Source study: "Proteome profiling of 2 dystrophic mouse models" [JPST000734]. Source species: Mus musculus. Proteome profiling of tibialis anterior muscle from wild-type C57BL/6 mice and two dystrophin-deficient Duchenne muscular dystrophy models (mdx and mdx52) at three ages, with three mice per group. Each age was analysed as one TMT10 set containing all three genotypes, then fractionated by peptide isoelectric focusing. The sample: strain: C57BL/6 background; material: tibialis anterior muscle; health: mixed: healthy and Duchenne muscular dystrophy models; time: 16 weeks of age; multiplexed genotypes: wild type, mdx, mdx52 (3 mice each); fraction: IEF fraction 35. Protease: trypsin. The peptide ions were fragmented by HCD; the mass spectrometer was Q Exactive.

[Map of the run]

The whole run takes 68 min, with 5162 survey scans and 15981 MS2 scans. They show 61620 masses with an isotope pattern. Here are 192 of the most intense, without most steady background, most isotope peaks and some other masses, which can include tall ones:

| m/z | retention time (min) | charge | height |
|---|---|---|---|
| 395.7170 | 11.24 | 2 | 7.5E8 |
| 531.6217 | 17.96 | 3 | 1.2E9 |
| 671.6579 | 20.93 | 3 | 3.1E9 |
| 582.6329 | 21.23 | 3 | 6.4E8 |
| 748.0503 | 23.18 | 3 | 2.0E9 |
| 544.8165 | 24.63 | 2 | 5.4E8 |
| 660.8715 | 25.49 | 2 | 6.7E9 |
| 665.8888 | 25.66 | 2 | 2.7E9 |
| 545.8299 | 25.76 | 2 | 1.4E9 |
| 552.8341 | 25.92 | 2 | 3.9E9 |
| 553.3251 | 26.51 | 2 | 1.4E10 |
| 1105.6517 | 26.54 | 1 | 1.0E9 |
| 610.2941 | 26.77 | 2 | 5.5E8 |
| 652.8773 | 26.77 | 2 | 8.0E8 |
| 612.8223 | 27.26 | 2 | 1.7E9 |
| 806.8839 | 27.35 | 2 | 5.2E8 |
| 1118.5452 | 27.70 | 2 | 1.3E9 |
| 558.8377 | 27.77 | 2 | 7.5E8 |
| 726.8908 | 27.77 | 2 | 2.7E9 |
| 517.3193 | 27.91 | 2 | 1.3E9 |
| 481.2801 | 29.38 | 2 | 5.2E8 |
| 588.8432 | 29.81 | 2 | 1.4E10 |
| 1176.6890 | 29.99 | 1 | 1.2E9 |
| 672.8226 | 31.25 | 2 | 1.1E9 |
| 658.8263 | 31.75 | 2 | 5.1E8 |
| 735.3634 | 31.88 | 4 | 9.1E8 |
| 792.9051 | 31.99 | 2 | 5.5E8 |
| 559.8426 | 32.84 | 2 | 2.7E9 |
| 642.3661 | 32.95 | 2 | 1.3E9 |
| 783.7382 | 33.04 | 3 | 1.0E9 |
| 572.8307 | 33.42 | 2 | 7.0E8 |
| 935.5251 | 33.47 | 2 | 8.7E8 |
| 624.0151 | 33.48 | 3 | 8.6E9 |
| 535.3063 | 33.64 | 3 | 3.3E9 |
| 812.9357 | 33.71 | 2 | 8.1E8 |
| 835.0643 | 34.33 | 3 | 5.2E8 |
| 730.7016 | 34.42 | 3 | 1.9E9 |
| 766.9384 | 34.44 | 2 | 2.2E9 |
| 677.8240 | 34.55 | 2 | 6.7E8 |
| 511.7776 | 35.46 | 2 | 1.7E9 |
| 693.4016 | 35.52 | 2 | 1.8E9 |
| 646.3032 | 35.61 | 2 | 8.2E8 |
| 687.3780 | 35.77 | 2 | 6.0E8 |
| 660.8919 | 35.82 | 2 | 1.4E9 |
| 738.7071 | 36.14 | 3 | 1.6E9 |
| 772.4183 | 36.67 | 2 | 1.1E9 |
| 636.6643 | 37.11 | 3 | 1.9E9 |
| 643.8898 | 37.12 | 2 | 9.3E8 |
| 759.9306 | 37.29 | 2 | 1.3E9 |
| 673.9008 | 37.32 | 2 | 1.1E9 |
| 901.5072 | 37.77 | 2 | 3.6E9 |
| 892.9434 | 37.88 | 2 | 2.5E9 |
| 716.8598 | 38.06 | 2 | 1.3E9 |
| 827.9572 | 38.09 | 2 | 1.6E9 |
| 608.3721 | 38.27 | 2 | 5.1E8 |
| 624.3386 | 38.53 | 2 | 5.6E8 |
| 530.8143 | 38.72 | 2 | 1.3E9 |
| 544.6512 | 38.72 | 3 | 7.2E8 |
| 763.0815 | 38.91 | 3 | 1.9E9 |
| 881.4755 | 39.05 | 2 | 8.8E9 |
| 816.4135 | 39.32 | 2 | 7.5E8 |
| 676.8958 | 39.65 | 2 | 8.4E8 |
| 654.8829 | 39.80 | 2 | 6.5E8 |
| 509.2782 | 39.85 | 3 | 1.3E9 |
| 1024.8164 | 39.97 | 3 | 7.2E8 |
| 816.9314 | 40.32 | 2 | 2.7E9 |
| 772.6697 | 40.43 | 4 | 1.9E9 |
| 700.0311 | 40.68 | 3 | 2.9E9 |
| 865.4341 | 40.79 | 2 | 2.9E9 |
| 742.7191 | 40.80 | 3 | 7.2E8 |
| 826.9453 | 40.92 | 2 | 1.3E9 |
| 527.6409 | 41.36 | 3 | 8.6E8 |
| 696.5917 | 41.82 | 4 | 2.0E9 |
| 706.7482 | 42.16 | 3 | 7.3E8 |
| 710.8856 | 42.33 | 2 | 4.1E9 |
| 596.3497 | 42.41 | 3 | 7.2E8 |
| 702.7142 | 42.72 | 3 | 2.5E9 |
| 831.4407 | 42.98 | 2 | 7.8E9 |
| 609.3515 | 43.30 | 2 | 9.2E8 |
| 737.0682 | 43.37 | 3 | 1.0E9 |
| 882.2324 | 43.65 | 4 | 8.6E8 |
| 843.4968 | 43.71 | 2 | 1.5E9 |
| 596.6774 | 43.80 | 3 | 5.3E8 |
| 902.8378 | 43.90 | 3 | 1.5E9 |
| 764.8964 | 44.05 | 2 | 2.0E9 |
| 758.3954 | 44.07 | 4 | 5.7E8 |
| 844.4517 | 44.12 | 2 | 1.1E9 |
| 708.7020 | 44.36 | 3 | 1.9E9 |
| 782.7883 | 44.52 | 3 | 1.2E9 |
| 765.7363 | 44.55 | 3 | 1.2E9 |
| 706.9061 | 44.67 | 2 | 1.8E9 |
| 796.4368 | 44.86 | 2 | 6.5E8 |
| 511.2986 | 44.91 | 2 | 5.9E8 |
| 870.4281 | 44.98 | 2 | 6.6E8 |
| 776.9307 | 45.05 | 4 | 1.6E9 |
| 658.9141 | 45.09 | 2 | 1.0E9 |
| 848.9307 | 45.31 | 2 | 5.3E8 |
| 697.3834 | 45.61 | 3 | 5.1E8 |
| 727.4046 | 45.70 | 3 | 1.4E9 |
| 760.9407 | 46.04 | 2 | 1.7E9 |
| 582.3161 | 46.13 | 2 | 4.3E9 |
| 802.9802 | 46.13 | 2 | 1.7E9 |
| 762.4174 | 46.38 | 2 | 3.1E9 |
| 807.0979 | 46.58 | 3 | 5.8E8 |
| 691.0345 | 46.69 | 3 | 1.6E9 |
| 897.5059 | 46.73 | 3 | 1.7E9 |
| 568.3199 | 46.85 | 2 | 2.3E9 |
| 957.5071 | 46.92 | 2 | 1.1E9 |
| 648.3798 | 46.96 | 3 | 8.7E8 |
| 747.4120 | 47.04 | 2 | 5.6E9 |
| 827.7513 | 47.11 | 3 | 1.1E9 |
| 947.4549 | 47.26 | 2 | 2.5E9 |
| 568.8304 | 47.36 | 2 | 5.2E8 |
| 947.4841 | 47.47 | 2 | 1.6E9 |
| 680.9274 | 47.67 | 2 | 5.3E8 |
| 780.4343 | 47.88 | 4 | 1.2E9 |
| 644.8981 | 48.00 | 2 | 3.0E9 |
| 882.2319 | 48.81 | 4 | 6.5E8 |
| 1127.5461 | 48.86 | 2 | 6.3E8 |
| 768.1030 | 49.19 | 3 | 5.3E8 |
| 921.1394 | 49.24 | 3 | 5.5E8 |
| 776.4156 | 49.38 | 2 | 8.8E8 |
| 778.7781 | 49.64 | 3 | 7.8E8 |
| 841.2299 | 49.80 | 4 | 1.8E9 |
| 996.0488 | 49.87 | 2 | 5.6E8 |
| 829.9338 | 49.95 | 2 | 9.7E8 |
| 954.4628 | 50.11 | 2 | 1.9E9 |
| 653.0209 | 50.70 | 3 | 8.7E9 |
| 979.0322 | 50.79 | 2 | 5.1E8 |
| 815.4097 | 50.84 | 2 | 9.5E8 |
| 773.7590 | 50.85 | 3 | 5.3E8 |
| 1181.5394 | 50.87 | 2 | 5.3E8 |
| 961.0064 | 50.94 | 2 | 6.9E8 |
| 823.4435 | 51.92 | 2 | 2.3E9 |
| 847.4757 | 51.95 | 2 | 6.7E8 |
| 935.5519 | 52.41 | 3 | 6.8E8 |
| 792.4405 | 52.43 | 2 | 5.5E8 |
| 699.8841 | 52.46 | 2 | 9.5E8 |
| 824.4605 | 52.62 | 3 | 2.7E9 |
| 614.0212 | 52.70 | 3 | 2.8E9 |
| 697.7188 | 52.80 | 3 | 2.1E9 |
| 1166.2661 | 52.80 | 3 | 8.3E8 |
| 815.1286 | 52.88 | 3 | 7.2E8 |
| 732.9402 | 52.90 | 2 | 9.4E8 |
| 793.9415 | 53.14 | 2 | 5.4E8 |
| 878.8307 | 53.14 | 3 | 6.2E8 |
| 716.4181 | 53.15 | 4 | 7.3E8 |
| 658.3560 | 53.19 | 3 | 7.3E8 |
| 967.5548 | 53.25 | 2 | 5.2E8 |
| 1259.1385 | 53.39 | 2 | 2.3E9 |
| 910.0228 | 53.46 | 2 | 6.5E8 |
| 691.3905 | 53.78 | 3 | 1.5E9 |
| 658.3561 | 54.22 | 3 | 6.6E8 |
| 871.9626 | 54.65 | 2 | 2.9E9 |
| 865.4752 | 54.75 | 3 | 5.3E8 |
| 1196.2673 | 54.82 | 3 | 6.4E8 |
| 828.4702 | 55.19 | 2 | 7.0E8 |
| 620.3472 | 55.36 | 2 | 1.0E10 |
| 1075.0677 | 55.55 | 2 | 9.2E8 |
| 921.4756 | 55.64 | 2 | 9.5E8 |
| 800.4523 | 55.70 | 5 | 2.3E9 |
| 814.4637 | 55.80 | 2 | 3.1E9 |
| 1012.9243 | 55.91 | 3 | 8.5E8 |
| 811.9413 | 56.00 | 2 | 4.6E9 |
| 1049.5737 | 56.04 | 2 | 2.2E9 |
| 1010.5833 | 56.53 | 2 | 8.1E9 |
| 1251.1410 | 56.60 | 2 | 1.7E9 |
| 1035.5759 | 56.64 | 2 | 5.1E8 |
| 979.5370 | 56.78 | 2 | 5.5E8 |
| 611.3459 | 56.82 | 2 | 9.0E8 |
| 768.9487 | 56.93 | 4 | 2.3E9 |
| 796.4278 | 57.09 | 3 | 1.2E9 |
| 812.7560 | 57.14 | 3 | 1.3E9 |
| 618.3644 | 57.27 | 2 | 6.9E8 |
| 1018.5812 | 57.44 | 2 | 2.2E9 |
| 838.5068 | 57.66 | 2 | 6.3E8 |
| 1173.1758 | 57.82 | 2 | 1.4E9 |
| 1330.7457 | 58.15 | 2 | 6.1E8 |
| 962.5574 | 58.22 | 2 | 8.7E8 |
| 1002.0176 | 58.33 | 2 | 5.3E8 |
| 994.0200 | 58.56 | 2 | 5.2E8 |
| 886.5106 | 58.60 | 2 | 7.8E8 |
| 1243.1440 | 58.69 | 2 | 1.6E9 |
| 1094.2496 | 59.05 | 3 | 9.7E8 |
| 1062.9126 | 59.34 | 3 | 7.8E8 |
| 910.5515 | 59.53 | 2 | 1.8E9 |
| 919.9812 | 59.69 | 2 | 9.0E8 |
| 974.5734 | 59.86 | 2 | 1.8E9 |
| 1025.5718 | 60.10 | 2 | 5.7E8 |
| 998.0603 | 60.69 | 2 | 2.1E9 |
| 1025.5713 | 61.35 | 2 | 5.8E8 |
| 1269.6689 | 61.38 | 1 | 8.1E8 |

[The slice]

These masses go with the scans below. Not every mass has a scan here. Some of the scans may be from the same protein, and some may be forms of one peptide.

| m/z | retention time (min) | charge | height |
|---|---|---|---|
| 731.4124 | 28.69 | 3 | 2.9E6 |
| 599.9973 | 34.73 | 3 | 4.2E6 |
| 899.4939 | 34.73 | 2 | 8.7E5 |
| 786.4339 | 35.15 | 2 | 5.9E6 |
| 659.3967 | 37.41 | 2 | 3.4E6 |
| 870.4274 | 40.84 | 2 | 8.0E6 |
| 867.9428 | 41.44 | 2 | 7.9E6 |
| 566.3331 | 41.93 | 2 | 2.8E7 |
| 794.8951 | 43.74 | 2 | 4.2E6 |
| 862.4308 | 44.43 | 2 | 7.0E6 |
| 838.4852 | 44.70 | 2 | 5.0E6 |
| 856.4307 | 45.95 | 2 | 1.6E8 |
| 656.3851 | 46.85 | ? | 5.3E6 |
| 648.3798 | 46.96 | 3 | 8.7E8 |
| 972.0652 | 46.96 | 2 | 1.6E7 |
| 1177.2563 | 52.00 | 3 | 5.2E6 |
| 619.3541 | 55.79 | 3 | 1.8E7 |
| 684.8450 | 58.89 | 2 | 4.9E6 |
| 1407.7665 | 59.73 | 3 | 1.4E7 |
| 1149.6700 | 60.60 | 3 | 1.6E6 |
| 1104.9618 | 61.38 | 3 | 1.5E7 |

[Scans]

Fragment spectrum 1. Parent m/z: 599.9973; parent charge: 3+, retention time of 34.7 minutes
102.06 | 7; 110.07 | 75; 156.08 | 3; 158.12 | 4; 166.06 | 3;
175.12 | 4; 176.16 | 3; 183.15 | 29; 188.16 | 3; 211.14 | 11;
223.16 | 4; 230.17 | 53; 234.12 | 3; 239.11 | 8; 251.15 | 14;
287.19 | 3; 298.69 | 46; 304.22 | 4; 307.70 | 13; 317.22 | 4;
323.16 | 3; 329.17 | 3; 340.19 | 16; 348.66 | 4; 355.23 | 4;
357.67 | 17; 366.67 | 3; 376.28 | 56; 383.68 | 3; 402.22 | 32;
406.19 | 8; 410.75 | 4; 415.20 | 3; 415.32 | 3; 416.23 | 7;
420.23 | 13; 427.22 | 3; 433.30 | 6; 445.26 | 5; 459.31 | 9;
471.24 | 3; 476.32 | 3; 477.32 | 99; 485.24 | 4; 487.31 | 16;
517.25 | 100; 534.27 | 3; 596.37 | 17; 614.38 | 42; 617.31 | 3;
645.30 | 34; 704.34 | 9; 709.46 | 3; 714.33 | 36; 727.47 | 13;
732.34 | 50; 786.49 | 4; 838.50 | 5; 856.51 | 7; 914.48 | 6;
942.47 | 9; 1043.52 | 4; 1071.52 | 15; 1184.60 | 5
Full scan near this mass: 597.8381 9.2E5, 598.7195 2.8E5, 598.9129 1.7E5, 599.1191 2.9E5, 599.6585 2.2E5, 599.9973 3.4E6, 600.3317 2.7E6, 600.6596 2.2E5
Peak annotations:
y1: 376.28
y2: 477.32
y3: 614.38
y3++: 307.70
y4: 727.47
y5: 856.51
b1: 287.19
b2: 402.22
b3: 517.25
b4: 645.30
b5: 732.34
b7: 942.47
b8: 1071.52
b9: 1184.60
y2-H2O: 459.31
y3-H2O: 596.37
y3-H2O++: 298.69
y4-H2O: 709.46
y4-H2O++: 355.23
y5-H2O: 838.50
b5-H2O: 714.33
a4: 617.31
a5: 704.34
a7: 914.48
a8: 1043.52
int PI-CO: 183.15
int PI: 211.14
int LH-CO: 223.16
int HT: 239.11
int LH: 251.15
int PIE: 340.19
int SPIE: 427.22
immonium E: 102.06
immonium H: 110.07
cleaved tag: 230.17
Rank 1: (tmt)-GDN(deam)QSPIELHTK(tmt) (prob. 99%)
From: Carbonic anhydrase 3 (Ca3, P16015)

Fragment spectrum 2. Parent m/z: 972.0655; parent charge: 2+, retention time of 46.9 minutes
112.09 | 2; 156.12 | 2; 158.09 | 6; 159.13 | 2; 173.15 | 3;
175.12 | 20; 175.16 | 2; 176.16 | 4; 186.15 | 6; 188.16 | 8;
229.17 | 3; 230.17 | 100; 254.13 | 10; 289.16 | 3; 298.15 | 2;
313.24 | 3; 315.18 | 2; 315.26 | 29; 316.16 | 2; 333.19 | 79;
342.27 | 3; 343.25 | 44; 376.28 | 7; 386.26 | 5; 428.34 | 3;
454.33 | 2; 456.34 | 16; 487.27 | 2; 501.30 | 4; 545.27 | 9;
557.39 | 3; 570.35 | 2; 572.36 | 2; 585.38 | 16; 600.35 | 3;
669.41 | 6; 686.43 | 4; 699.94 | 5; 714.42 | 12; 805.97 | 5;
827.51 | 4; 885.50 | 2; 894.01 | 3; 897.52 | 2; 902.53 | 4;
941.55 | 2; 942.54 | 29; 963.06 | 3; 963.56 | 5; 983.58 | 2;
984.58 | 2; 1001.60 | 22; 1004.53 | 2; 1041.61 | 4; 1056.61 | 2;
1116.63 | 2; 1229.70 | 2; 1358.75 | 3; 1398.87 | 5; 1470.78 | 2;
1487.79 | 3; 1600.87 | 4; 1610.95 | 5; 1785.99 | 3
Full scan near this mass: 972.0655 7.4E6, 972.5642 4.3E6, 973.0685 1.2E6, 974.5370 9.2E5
Peak annotations:
y1: 175.12
y3: 333.19
y5: 545.27
y6: 902.53
y7: 1001.60
y7++: 501.30
y8: 1116.63
y9: 1229.70
y10: 1358.75
y11: 1487.79
y12: 1600.87
b1: 343.25
b2: 456.34
b3: 585.38
b4: 714.42
b5: 827.51
b6: 942.54
b7: 1041.61
b8: 1398.87
b8++: 699.94
b10: 1610.95
b10++: 805.97
y1-NH3: 158.09
y3-H2O: 315.18
y3-NH3: 316.16
y6-NH3: 885.50
y7-H2O: 983.58
y7-NH3: 984.58
a1: 315.26
a2: 428.34
a3: 557.39
a4: 686.43
p-H2O++: 963.06
p-NH3++: 963.56
int K(tmt)PD: 570.35
int DVK(tmt): 572.36
int DVK(tmt)P: 669.41
immonium R-NH3: 112.09
cleaved tag: 230.17
Rank 1: (tmt)-IIEELDVK(tmt)PDGTR (prob. 99%)
From: Collagen alpha-3(VI) chain (Col6a3, E9PWQ3)

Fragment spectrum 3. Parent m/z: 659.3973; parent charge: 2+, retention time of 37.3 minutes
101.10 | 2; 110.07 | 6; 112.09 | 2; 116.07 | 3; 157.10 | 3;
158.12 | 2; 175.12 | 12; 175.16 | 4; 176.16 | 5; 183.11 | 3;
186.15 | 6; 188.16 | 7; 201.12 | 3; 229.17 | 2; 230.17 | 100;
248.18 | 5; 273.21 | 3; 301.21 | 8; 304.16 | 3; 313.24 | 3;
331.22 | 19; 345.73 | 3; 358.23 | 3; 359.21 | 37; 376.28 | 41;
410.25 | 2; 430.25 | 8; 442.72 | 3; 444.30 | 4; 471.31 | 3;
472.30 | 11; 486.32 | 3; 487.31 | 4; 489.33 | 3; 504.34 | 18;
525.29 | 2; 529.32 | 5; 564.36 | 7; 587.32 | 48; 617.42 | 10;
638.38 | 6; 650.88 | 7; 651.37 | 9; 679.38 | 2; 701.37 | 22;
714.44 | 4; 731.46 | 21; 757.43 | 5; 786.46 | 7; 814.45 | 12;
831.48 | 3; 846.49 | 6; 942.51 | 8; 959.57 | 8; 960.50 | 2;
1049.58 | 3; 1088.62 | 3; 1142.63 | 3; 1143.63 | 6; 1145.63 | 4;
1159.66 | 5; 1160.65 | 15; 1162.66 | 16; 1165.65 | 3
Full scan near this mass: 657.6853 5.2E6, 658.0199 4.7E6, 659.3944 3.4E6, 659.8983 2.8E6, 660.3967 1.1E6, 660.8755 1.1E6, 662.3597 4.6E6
Peak annotations:
y1: 376.28
y2: 504.34
y3: 617.42
y4: 731.46
y5: 846.49
y6: 959.57
b1: 359.21
b2: 472.30
b3: 587.32
b4: 701.37
b5: 814.45
b6: 942.51
y2-H2O: 486.32
y2-NH3: 487.31
y4-NH3: 714.44
a1: 331.22
a2: 444.30
a5: 786.46
p-NH3++: 650.88
cleaved tag: 230.17
Rank 1: (tmt)-ELDNLQK(tmt) (prob. 90%)
From: Leucine-rich repeat-containing protein 40 (Lrrc40, Q9CRC8)

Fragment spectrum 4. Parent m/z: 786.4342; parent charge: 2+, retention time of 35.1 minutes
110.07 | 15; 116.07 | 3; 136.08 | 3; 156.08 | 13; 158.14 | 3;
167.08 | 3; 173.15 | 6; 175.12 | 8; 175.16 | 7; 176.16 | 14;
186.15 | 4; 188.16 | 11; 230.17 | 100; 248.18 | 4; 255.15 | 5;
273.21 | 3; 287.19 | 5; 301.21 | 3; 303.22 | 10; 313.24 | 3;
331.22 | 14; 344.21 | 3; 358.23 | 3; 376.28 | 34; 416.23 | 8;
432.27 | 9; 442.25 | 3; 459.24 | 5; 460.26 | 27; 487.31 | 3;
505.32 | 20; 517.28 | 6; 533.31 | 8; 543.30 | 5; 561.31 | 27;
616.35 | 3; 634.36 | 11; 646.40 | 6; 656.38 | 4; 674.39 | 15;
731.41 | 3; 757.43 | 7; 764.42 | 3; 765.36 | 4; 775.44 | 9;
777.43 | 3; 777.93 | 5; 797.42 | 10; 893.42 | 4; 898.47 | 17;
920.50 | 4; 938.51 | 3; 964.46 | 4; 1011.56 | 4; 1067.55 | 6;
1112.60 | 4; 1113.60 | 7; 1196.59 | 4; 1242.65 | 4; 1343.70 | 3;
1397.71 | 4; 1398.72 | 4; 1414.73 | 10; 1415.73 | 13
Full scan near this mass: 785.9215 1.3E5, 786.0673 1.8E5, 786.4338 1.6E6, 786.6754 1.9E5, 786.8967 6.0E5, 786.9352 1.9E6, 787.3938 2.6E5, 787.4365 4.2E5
Peak annotations:
y1: 376.28
y2: 505.32
y3: 634.36
y4: 797.42
y5: 898.47
y6: 1011.56
y7: 1112.60
b1: 331.22
b2: 460.26
b3: 561.31
b4: 674.39
b5: 775.44
b6: 938.51
b7: 1067.55
b8: 1196.59
y2-H2O: 487.31
y3-H2O: 616.35
b2-H2O: 442.25
b3-H2O: 543.30
b4-H2O: 656.38
b5-H2O: 757.43
b6-H2O: 920.50
a1: 303.22
a2: 432.27
a3: 533.31
a4: 646.40
p-H2O++: 777.43
immonium Y: 136.08
cleaved tag: 230.17
p-H2O++ isotope: 777.93
Rank 1: (tmt)-TETITYEEK(tmt) (prob. 99%)
From: Trafficking kinesin-binding protein 1 (Trak1, Q6PD31)

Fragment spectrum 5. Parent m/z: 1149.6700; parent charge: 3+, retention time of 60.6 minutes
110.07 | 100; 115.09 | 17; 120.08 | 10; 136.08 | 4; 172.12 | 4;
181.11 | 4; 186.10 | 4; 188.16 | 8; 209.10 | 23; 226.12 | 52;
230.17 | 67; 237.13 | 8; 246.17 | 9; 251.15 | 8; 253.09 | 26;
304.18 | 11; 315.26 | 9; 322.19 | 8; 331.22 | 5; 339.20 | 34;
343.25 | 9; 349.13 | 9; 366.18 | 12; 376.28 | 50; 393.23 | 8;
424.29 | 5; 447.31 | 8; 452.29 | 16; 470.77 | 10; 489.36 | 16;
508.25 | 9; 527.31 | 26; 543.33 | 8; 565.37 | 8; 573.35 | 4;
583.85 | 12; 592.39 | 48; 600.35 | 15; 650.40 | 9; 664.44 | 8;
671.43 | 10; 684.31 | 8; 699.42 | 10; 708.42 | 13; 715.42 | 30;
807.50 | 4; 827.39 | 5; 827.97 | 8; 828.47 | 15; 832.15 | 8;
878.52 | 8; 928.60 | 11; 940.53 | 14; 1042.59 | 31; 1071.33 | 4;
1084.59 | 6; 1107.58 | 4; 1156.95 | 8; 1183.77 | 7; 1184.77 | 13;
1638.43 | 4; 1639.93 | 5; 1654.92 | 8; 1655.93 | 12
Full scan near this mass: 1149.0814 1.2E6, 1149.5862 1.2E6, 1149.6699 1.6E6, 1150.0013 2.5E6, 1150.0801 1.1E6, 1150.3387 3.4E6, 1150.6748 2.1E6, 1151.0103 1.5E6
Peak annotations:
y1: 376.28
y2: 489.36
y7: 928.60
y9: 1183.77
y9++: 592.39
y14: 1654.92
y14++: 827.97
b1: 343.25
b3: 543.33
b4: 600.35
b5: 699.42
b7: 940.53
a1: 315.26
a5: 671.43
cleaved tag: 230.17
y14++ isotope: 828.47
y14 isotope: 1655.93
Rank 1: (tmt)-IAEGVP(ox)QLLIVLTAEPSGDDVRGPSVVLK(tmt) (prob. 35%)
From: Collagen alpha-3(VI) chain (Col6a3, E9PWQ3), if the peptide is right

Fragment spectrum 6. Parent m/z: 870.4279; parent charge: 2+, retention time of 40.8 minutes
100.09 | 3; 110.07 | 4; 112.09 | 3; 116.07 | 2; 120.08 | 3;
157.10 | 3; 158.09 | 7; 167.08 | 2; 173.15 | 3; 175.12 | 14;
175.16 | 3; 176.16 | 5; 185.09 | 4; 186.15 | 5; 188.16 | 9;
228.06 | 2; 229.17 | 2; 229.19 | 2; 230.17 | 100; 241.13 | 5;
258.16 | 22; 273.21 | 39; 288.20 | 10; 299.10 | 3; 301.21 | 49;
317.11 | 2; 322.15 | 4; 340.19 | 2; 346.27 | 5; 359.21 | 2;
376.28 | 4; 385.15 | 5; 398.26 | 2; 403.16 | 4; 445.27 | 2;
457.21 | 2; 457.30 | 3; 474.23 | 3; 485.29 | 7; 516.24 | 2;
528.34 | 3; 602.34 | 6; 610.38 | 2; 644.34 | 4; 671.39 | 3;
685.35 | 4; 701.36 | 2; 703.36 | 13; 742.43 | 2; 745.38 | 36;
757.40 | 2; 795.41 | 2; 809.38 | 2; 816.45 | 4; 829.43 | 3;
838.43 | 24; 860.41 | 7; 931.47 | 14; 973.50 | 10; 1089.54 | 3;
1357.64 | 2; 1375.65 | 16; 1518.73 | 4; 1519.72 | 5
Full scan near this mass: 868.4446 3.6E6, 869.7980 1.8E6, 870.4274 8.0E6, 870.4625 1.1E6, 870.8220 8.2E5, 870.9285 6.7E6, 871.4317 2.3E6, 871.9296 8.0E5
Peak annotations:
y1: 175.12
y2: 322.15
y7: 809.38
b1: 301.21
b2: 398.26
b3: 485.29
b4: 703.36
b5: 816.45
b6: 931.47
b8: 1089.54
y1-NH3: 158.09
y2-CH4SO: 258.16
y4-CH4SO: 474.23
y6-CH4SO: 644.34
y7-CH4SO: 745.38
y8-CH4SO: 860.41
y9-CH4SO: 973.50
y12-CH4SO: 1375.65
b4-H2O: 685.35
a1: 273.21
a3: 457.30
p-CH4SO++: 838.43
int PSW(diox)-H2O: 385.15
int PSW(diox): 403.16
int PSW(diox)I: 516.24
immonium R-NH3: 112.09
cleaved tag: 230.17
Rank 1: (tmt)-APSW(diox)IDTGLSEM(ox)R (prob. 90%)
From: Alpha-crystallin B chain (Cryab, P23927)

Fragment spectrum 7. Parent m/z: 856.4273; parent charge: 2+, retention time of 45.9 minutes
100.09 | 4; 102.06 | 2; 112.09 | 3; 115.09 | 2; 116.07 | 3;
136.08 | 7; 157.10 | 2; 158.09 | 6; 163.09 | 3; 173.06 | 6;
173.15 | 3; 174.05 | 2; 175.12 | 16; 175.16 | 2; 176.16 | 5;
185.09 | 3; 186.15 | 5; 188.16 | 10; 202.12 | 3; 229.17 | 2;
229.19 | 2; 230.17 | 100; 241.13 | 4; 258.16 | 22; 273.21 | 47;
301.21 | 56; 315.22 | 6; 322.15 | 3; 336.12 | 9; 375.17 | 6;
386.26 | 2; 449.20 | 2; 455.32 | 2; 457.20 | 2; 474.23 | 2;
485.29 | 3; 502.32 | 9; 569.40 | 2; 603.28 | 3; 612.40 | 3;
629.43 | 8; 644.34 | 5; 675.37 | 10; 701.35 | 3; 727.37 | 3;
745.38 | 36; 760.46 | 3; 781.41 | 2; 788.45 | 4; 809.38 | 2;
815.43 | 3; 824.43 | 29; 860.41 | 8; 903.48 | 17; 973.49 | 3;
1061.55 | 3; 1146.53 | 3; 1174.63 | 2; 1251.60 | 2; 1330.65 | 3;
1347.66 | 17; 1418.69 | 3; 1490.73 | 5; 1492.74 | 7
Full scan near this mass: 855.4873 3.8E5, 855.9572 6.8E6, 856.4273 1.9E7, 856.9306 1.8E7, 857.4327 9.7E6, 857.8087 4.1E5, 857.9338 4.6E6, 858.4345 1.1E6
Against scan 6, the neutral mass is about 28.00 Da lighter. Shared peaks include that scan's b1, b3, y1, y2 and y7. Moved by the same mass: scan 6's b4 to 675.37, b5 to 788.45, b6 to 903.48, b8 to 1061.55.
Peak annotations:
y1: 175.12
y2: 322.15
y7: 809.38
b1: 301.21
b3: 485.29
b4: 675.37
b5: 788.45
b6: 903.48
b8: 1061.55
b9: 1174.63
y1-NH3: 158.09
y2-CH4SO: 258.16
y4-CH4SO: 474.23
y6-CH4SO: 644.34
y7-CH4SO: 745.38
y8-CH4SO: 860.41
y9-CH4SO: 973.49
y12-CH4SO: 1347.66
a1: 273.21
a5: 760.46
p-CH4SO++: 824.43
int PSW(kyn): 375.17
int PSW(kyn)ID: 603.28
immonium E: 102.06
immonium R-NH3: 112.09
cleaved tag: 230.17
Rank 1: (tmt)-APSW(kyn)IDTGLSEM(ox)R (prob. 90%)
From: Alpha-crystallin B chain (Cryab, P23927)

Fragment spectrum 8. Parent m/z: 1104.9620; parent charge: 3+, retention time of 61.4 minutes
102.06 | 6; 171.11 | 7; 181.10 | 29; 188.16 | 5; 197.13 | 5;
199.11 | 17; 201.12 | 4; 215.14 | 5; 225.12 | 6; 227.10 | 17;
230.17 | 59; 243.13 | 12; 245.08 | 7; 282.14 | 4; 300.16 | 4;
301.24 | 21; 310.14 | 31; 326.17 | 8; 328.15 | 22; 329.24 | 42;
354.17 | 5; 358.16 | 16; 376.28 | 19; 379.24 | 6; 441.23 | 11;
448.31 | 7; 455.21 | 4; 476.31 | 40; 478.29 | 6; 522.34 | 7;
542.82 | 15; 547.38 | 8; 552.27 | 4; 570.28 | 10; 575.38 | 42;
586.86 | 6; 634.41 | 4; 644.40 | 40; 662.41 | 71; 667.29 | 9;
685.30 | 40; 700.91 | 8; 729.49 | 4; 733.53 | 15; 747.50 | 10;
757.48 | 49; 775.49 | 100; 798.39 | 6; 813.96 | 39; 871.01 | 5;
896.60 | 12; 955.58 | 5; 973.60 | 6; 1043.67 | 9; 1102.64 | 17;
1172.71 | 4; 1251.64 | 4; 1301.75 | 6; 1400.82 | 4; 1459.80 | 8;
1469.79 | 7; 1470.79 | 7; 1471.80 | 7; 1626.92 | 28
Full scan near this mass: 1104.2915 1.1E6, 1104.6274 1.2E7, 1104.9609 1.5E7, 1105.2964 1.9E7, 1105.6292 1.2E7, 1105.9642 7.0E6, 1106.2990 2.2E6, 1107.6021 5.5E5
Peak annotations:
y1: 376.28
y2: 733.53
y3: 896.60
y4: 1043.67
y4++: 522.34
y5: 1172.71
y5++: 586.86
y6: 1301.75
y7: 1400.82
y7++: 700.91
y9: 1626.92
y9++: 813.96
b1: 329.24
b2: 476.31
b3: 575.38
b4: 662.41
b5: 775.49
b7: 973.60
b8: 1102.64
b11: 1459.80
b4-H2O: 644.40
b5-H2O: 757.48
b7-H2O: 955.58
a1: 301.24
a2: 448.31
a3: 547.38
a4: 634.41
a5: 747.50
int PT-CO: 171.11
int PT-H2O: 181.10
int PT: 199.11
int SL: 201.12
int EL-CO: 215.14
int EL-H2O: 225.12
int PE: 227.10
int EL: 243.13
int ED: 245.08
int PTE-H2O: 310.14
int PEV: 326.17
int PTE: 328.15
int LED: 358.16
int LPTE: 441.23
int PEVE: 455.21
int PTELE: 570.28
int PTELED: 685.30
immonium E: 102.06
cleaved tag: 230.17
Rank 1: (tmt)-VFVSLPTELEDLIPEVEEFYK(tmt)K(tmt) selected as M+1 (prob. 99%)
From: Cullin-5 (Cul5, Q9D5V5)

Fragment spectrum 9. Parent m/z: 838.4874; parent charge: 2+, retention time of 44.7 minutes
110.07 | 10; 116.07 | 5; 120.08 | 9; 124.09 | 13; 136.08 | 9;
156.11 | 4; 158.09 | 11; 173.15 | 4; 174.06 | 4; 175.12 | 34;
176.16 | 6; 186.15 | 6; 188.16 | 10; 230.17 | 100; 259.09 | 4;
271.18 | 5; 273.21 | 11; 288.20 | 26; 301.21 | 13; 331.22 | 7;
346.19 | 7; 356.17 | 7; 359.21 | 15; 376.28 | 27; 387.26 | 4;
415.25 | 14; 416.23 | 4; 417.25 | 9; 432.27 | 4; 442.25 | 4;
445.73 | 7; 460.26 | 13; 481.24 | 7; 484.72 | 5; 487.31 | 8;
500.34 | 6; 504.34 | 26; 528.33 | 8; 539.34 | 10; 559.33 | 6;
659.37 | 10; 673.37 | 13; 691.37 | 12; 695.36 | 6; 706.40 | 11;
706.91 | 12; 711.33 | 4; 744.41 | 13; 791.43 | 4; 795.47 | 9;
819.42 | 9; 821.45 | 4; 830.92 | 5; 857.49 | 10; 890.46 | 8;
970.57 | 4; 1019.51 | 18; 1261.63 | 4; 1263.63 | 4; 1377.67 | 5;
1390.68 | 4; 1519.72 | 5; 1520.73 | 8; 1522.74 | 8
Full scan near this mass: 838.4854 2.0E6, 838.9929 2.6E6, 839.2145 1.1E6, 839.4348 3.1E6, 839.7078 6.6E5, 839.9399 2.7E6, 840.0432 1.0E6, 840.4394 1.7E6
Peak annotations:
y1: 376.28
y2: 504.34
y4: 706.40
b1: 359.21
b2: 460.26
b3: 559.33
b4: 673.37
b5: 744.41
b6: 857.49
b7: 970.57
y2-NH3: 487.31
b2-H2O: 442.25
a1: 331.22
a2: 432.27
cleaved tag: 230.17
Rank 1: (tmt)-ETVNALISDQK(tmt) (prob. 99%)
From: Lysine-specific demethylase 3B (Kdm3b, Q6ZPY7)

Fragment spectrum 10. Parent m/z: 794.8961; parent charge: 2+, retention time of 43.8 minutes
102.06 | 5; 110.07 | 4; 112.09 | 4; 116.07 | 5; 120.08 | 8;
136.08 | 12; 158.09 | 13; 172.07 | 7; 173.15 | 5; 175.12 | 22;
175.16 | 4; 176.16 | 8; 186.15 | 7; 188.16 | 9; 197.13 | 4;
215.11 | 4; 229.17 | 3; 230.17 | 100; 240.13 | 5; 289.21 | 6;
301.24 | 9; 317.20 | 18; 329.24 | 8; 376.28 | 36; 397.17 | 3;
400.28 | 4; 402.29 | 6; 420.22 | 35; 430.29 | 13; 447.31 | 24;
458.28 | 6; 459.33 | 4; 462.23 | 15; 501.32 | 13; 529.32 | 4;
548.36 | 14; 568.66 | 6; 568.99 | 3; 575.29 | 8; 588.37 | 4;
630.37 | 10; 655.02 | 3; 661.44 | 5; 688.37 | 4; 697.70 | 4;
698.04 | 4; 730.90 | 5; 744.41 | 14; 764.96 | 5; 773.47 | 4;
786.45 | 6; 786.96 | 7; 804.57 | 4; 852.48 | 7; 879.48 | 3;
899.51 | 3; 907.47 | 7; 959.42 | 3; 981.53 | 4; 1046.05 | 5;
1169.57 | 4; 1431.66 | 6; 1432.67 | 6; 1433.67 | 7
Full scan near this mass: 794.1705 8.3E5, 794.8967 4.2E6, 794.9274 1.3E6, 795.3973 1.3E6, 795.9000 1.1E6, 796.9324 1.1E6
Peak annotations:
y1: 175.12
y4: 420.22
y8: 959.42
b1: 317.20
b2: 430.29
b3: 501.32
b4: 630.37
b5: 744.41
b6: 907.47
b8: 1169.57
y1-NH3: 158.09
y2-NH3: 215.11
a1: 289.21
a2: 402.29
a6: 879.48
immonium E: 102.06
immonium R-NH3: 112.09
immonium F: 120.08
immonium Y: 136.08
cleaved tag: 230.17
Rank 1: (tmt)-SLAENYFDSTGR (prob. 99%)
From: Glutathione S-transferase LANCL1 (Lancl1, O89112)

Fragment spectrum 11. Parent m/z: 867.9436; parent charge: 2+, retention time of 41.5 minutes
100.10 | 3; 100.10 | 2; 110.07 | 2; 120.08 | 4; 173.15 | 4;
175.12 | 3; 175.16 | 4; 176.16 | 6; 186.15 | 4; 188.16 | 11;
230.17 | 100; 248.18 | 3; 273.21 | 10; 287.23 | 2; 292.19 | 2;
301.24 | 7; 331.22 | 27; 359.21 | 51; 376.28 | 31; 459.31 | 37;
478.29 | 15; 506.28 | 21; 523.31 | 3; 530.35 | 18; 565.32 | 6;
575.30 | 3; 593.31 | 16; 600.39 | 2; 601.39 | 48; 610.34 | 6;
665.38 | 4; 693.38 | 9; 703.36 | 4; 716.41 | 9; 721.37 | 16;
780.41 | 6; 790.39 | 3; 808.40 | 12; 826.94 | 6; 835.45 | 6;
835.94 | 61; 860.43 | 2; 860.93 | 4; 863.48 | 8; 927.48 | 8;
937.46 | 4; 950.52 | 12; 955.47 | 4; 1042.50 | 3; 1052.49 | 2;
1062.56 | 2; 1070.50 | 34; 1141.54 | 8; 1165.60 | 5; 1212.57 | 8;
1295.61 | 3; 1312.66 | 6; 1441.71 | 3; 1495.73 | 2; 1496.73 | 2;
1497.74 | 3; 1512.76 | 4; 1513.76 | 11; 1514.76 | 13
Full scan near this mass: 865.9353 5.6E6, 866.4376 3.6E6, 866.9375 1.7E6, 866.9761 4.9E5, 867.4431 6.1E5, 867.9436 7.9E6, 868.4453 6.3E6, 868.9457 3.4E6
Peak annotations:
y1: 376.28
y2: 523.31
y4: 665.38
y5: 780.41
y6: 927.48
b1: 359.21
b2: 506.28
b3: 593.31
b4: 721.37
b5: 808.40
b6: 955.47
b7: 1070.50
b8: 1141.54
b9: 1212.57
y2-CH4SO: 459.31
y3-CH4SO: 530.35
y4-CH4SO: 601.39
y5-CH4SO: 716.41
y6-CH4SO: 863.48
y7-CH4SO: 950.52
y9-CH4SO: 1165.60
b3-H2O: 575.30
b4-H2O: 703.36
b5-H2O: 790.39
b6-H2O: 937.46
b7-H2O: 1052.49
b10-CH4SO: 1295.61
a1: 331.22
a2: 478.29
a3: 565.32
a4: 693.38
a7: 1042.50
p-CH4SO++: 835.94
immonium F: 120.08
cleaved tag: 230.17
Rank 1: (tmt)-EFSQSFDAAM(ox)K(tmt) (prob. 99%)
From: Ubiquitin carboxyl-terminal hydrolase isozyme L5 (Uchl5, Q9WUP7)

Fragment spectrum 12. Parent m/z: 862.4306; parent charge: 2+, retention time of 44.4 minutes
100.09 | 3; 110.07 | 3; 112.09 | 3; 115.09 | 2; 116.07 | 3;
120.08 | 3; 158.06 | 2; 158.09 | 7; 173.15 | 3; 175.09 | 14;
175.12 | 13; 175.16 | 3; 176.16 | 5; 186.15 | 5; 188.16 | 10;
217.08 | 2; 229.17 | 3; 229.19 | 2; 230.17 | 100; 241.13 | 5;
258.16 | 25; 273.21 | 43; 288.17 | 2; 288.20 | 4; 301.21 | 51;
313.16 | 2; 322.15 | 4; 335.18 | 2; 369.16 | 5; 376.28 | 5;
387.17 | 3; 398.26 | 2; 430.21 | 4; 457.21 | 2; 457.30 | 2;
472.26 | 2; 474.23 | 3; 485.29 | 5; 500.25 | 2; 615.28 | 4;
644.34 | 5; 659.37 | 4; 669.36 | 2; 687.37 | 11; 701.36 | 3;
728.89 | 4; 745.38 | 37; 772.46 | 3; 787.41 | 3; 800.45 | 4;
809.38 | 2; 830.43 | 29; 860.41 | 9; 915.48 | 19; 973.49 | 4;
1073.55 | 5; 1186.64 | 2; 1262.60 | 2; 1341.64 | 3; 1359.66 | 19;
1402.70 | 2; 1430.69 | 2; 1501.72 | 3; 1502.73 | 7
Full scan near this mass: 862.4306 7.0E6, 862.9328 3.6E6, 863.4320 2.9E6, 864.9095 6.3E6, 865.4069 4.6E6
Compared with scan 7, this peptide measures about 12.01 Da heavier. Recurring here: scan 7's b1, b3, y1, y2 and y7. Moved by the same mass: scan 7's b4 to 687.37, b5 to 800.45, b6 to 915.48, b8 to 1073.55, b9 to 1186.64.
Peak annotations:
y1: 175.12
y2: 322.15
y7: 809.38
b1: 301.21
b2: 398.26
b3: 485.29
b4: 687.37
b5: 800.45
b6: 915.48
b8: 1073.55
b9: 1186.64
b11: 1402.70
y1-NH3: 158.09
y2-CH4SO: 258.16
y4-CH4SO: 474.23
y6-CH4SO: 644.34
y7-CH4SO: 745.38
y8-CH4SO: 860.41
y9-CH4SO: 973.49
y11-CH4SO: 1262.60
y12-CH4SO: 1359.66
b4-H2O: 669.36
a1: 273.21
a3: 457.30
a4: 659.37
a5: 772.46
p-CH4SO++: 830.43
int PSW(ox)-H2O: 369.16
int PSW(ox): 387.17
int PSW(ox)I: 500.25
int PSW(ox)ID: 615.28
immonium R-NH3: 112.09
cleaved tag: 230.17
Rank 1: (tmt)-APSW(ox)IDTGLSEM(ox)R (prob. 90%)
From: Alpha-crystallin B chain (Cryab, P23927)

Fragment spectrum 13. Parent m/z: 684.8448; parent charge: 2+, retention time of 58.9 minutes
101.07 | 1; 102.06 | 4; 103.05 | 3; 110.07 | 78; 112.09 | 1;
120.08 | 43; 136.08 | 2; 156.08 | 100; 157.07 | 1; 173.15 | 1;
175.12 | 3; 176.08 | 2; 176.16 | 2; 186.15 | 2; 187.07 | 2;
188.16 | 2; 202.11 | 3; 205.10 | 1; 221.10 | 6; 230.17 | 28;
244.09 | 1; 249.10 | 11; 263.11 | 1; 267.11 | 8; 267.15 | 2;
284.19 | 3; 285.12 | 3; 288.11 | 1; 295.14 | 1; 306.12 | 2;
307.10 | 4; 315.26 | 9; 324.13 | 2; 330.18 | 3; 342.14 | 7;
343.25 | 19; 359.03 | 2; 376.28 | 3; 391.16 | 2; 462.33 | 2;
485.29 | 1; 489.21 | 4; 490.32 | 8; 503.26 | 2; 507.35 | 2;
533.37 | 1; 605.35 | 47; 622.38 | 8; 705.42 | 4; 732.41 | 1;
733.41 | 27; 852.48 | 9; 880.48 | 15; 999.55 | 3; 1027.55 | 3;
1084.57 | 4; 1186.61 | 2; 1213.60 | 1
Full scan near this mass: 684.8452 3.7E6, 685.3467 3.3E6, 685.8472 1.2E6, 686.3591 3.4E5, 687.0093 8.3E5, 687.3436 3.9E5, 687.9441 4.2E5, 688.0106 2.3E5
Peak annotations:
y1: 156.08
y2: 285.12
y3: 342.14
y4: 489.21
b1: 343.25
b2: 490.32
b3: 605.35
b4: 733.41
b5: 880.48
b6: 1027.55
b7: 1084.57
b8: 1213.60
y2-H2O: 267.11
y3-H2O: 324.13
a1: 315.26
a2: 462.33
a4: 705.42
a5: 852.48
a6: 999.55
int GE: 187.07
int FG: 205.10
int DQ: 244.09
int FF-CO: 267.15
int FF: 295.14
int FDQ: 391.16
immonium Q: 101.07
immonium E: 102.06
immonium H: 110.07
immonium F: 120.08
cleaved tag: 230.17
Rank 1: (tmt)-LFDQFFGEH (prob. 99%)
From: Alpha-crystallin B chain (Cryab, P23927)

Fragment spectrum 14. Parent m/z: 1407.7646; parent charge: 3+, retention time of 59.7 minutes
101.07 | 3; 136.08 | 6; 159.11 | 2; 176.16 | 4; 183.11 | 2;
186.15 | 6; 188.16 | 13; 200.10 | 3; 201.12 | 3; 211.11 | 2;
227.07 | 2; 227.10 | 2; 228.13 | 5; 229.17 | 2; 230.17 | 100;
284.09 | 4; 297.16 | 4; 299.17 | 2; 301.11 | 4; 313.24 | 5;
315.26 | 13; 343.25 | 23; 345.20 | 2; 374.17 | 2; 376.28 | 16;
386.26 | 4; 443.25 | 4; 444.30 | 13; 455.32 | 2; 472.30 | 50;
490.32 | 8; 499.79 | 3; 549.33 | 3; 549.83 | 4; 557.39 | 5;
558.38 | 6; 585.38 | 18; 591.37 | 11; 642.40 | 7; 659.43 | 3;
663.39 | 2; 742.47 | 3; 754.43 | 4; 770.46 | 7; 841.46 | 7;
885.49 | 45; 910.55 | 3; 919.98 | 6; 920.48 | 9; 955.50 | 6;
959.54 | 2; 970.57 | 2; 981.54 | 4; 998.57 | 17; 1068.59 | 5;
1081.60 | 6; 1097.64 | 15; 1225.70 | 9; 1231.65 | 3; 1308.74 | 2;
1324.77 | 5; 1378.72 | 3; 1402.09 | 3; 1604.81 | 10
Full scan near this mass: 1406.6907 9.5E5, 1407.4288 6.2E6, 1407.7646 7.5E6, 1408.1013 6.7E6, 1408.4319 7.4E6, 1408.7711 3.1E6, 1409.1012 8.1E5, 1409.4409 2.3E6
Peak annotations:
y1: 376.28
y2: 490.32
y3: 591.37
y4: 754.43
y5: 841.46
y6: 955.50
y7: 1068.59
y8: 1231.65
y9: 1378.72
y11: 1604.81
y12++: 981.54
y14++: 1081.60
b1: 343.25
b2: 472.30
b3: 585.38
b4: 642.40
b5: 770.46
b6: 885.49
b7: 998.57
b8: 1097.64
b9: 1225.70
b10: 1324.77
b20++: 1308.74
a1: 315.26
a2: 444.30
a3: 557.39
a5: 742.47
a7: 970.57
int TV-H2O: 183.11
int AQ: 200.10
int TV: 201.12
int PE: 227.10
int VQ: 228.13
int IGQ: 299.17
int GQD: 301.11
int PEF: 374.17
int K(tmt)P: 455.32
int TVK(tmt): 558.38
immonium Q: 101.07
immonium Y: 136.08
cleaved tag: 230.17
Rank 1: (tmt)-LEIGQDLVQVSVAQYADTVK(tmt)PEFYLNSYTNK(tmt) selected as M+1 (prob. 99%)
From: Collagen alpha-3(VI) chain (Col6a3, E9PWQ3)

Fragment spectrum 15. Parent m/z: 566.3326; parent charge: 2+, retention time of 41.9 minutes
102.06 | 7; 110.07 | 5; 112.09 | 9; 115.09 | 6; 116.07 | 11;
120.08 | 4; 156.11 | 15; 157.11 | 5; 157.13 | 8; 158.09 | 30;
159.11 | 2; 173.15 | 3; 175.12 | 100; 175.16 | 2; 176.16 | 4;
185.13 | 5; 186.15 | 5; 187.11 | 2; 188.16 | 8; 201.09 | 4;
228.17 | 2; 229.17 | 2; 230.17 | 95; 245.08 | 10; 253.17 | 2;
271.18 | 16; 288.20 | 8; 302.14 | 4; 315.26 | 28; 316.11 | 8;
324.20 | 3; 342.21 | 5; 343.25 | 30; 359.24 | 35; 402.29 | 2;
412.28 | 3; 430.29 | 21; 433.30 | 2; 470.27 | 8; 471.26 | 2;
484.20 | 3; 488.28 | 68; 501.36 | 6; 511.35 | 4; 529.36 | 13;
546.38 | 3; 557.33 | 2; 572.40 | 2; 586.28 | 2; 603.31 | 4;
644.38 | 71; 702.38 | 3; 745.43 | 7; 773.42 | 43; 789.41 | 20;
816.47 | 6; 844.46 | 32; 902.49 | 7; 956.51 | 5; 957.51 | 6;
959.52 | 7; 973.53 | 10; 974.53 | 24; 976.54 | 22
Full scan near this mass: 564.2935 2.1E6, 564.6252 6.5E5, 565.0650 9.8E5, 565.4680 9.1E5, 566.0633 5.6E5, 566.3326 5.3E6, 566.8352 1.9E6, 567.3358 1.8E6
Peak annotations:
y1: 175.12
y2: 288.20
y3: 359.24
y4: 488.28
y5: 603.31
y6: 702.38
y7: 789.41
b1: 343.25
b2: 430.29
b3: 529.36
b4: 644.38
b5: 773.42
b6: 844.46
y1-H2O: 157.11
y1-NH3: 158.09
y2-NH3: 271.18
y3-NH3: 342.21
y4-H2O: 470.27
y4-NH3: 471.26
y5-NH3: 586.28
b2-H2O: 412.28
b3-H2O: 511.35
a1: 315.26
a2: 402.29
a3: 501.36
a5: 745.43
a6: 816.47
p-H2O++: 557.33
int AL-CO: 157.13
int SV-CO: 159.11
int AL: 185.13
int SV: 187.11
int EA: 201.09
int DE: 245.08
int SVD: 302.14
int DEA: 316.11
immonium E: 102.06
immonium R-NH3: 112.09
cleaved tag: 230.17
Rank 1: (tmt)-ISVDEALR (prob. 99%)
From: Mitogen-activated protein kinase 9 (Mapk9, Q9WTU6)

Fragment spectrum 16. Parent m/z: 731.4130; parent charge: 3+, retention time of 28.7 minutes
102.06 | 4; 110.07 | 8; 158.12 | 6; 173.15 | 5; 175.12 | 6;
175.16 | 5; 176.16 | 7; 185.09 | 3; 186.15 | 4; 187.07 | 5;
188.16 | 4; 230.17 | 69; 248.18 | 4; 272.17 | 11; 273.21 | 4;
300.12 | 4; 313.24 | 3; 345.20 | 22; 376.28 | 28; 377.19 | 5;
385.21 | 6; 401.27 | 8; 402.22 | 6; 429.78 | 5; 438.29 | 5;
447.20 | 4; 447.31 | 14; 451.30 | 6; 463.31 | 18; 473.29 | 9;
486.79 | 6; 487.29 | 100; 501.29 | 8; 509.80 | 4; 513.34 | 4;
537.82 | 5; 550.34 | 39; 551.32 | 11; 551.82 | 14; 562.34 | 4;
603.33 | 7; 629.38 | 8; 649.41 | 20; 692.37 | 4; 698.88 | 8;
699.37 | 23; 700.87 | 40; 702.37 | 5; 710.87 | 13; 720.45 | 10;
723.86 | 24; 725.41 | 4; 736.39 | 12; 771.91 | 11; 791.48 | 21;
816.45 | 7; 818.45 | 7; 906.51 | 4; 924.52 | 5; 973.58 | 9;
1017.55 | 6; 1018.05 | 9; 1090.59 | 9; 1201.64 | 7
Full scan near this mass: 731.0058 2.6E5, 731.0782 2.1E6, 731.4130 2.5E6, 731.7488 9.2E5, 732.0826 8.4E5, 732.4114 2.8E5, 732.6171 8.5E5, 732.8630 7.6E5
Peak annotations:
y1: 376.28
y2: 463.31
y3: 550.34
y4: 649.41
y5: 720.45
y6: 791.48
y7: 906.51
y9: 1090.59
b1: 345.20
b2: 402.22
b3: 501.29
b4++: 429.78
b5: 973.58
b5++: 487.29
b6++: 551.32
b9++: 700.87
b10++: 736.39
b11++: 771.91
y10-NH3: 1201.64
b9-NH3++: 692.37
a3: 473.29
p-NH3+++: 725.41
int PS: 185.09
int DA: 187.07
int PSD: 300.12
int GVK(tmt)D: 629.38
cleaved tag: 230.17
b6++ isotope: 551.82
Rank 1: (tmt)-N(deam)GVK(tmt)DQPSDAAVSSK(tmt) selected as M+1 (prob. 90%)
From: Mitogen-activated protein kinase 9 (Mapk9, Q9WTU6)

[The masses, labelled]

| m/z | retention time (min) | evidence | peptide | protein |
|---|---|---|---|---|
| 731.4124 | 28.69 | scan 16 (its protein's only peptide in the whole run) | (tmt)-N(deam)GVK(tmt)DQPSDAAVSSK(tmt) selected as M+1 | Mapk9 (rests on one peptide) |
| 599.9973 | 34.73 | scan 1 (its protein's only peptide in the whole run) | (tmt)-GDN(deam)QSPIELHTK(tmt) | Ca3 (rests on one peptide) |
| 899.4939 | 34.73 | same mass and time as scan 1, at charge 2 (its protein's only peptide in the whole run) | (tmt)-GDN(deam)QSPIELHTK(tmt) | Ca3 (rests on one peptide) |
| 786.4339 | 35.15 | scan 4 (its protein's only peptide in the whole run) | (tmt)-TETITYEEK(tmt) | Trak1 (rests on one peptide) |
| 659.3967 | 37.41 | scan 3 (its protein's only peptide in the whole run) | (tmt)-ELDNLQK(tmt) | Lrrc40 (rests on one peptide) |
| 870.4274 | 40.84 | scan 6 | (tmt)-APSW(diox)IDTGLSEM(ox)R | Cryab |
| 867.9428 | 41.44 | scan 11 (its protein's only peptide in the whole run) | (tmt)-EFSQSFDAAM(ox)K(tmt) | Uchl5 (rests on one peptide) |
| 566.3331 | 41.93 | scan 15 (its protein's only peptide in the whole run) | (tmt)-ISVDEALR | Mapk9 (rests on one peptide) |
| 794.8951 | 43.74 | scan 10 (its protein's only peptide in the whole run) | (tmt)-SLAENYFDSTGR | Lancl1 (rests on one peptide) |
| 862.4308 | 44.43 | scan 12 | (tmt)-APSW(ox)IDTGLSEM(ox)R | Cryab |
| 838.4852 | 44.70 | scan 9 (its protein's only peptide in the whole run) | (tmt)-ETVNALISDQK(tmt) | Kdm3b (rests on one peptide) |
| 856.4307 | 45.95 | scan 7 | (tmt)-APSW(kyn)IDTGLSEM(ox)R | Cryab |
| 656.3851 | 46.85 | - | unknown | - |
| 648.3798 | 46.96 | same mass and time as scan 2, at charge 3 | (tmt)-IIEELDVK(tmt)PDGTR | Col6a3 |
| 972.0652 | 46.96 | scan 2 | (tmt)-IIEELDVK(tmt)PDGTR | Col6a3 |
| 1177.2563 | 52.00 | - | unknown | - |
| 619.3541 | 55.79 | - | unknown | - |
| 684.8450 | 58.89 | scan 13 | (tmt)-LFDQFFGEH | Cryab |
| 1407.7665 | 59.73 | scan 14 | (tmt)-LEIGQDLVQVSVAQYADTVK(tmt)PEFYLNSYTNK(tmt) selected as M+1 | Col6a3 |
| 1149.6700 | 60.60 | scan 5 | (tmt)-IAEGVP(ox)QLLIVLTAEPSGDDVRGPSVVLK(tmt) (only a guess) | Col6a3, if the peptide is right |
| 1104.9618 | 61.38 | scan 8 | (tmt)-VFVSLPTELEDLIPEVEEFYK(tmt)K(tmt) selected as M+1 | Cul5 |

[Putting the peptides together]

- Scans 2 and 14: 2 peptides of Collagen alpha-3(VI) chain (Col6a3, E9PWQ3). These scans cover residues 474-504 and 861-873 of its 3284 residues. Scan 5 may belong here too.
- Scans 6, 7, 12 and 13: 2 peptides of Alpha-crystallin B chain (Cryab, P23927). These scans cover residues 23-31 and 57-69 of its 175 residues.
- Scans 15 and 16: 2 peptides of Mitogen-activated protein kinase 9 (Mapk9, Q9WTU6). These scans cover residues 310-317 and 369-383 of its 423 residues.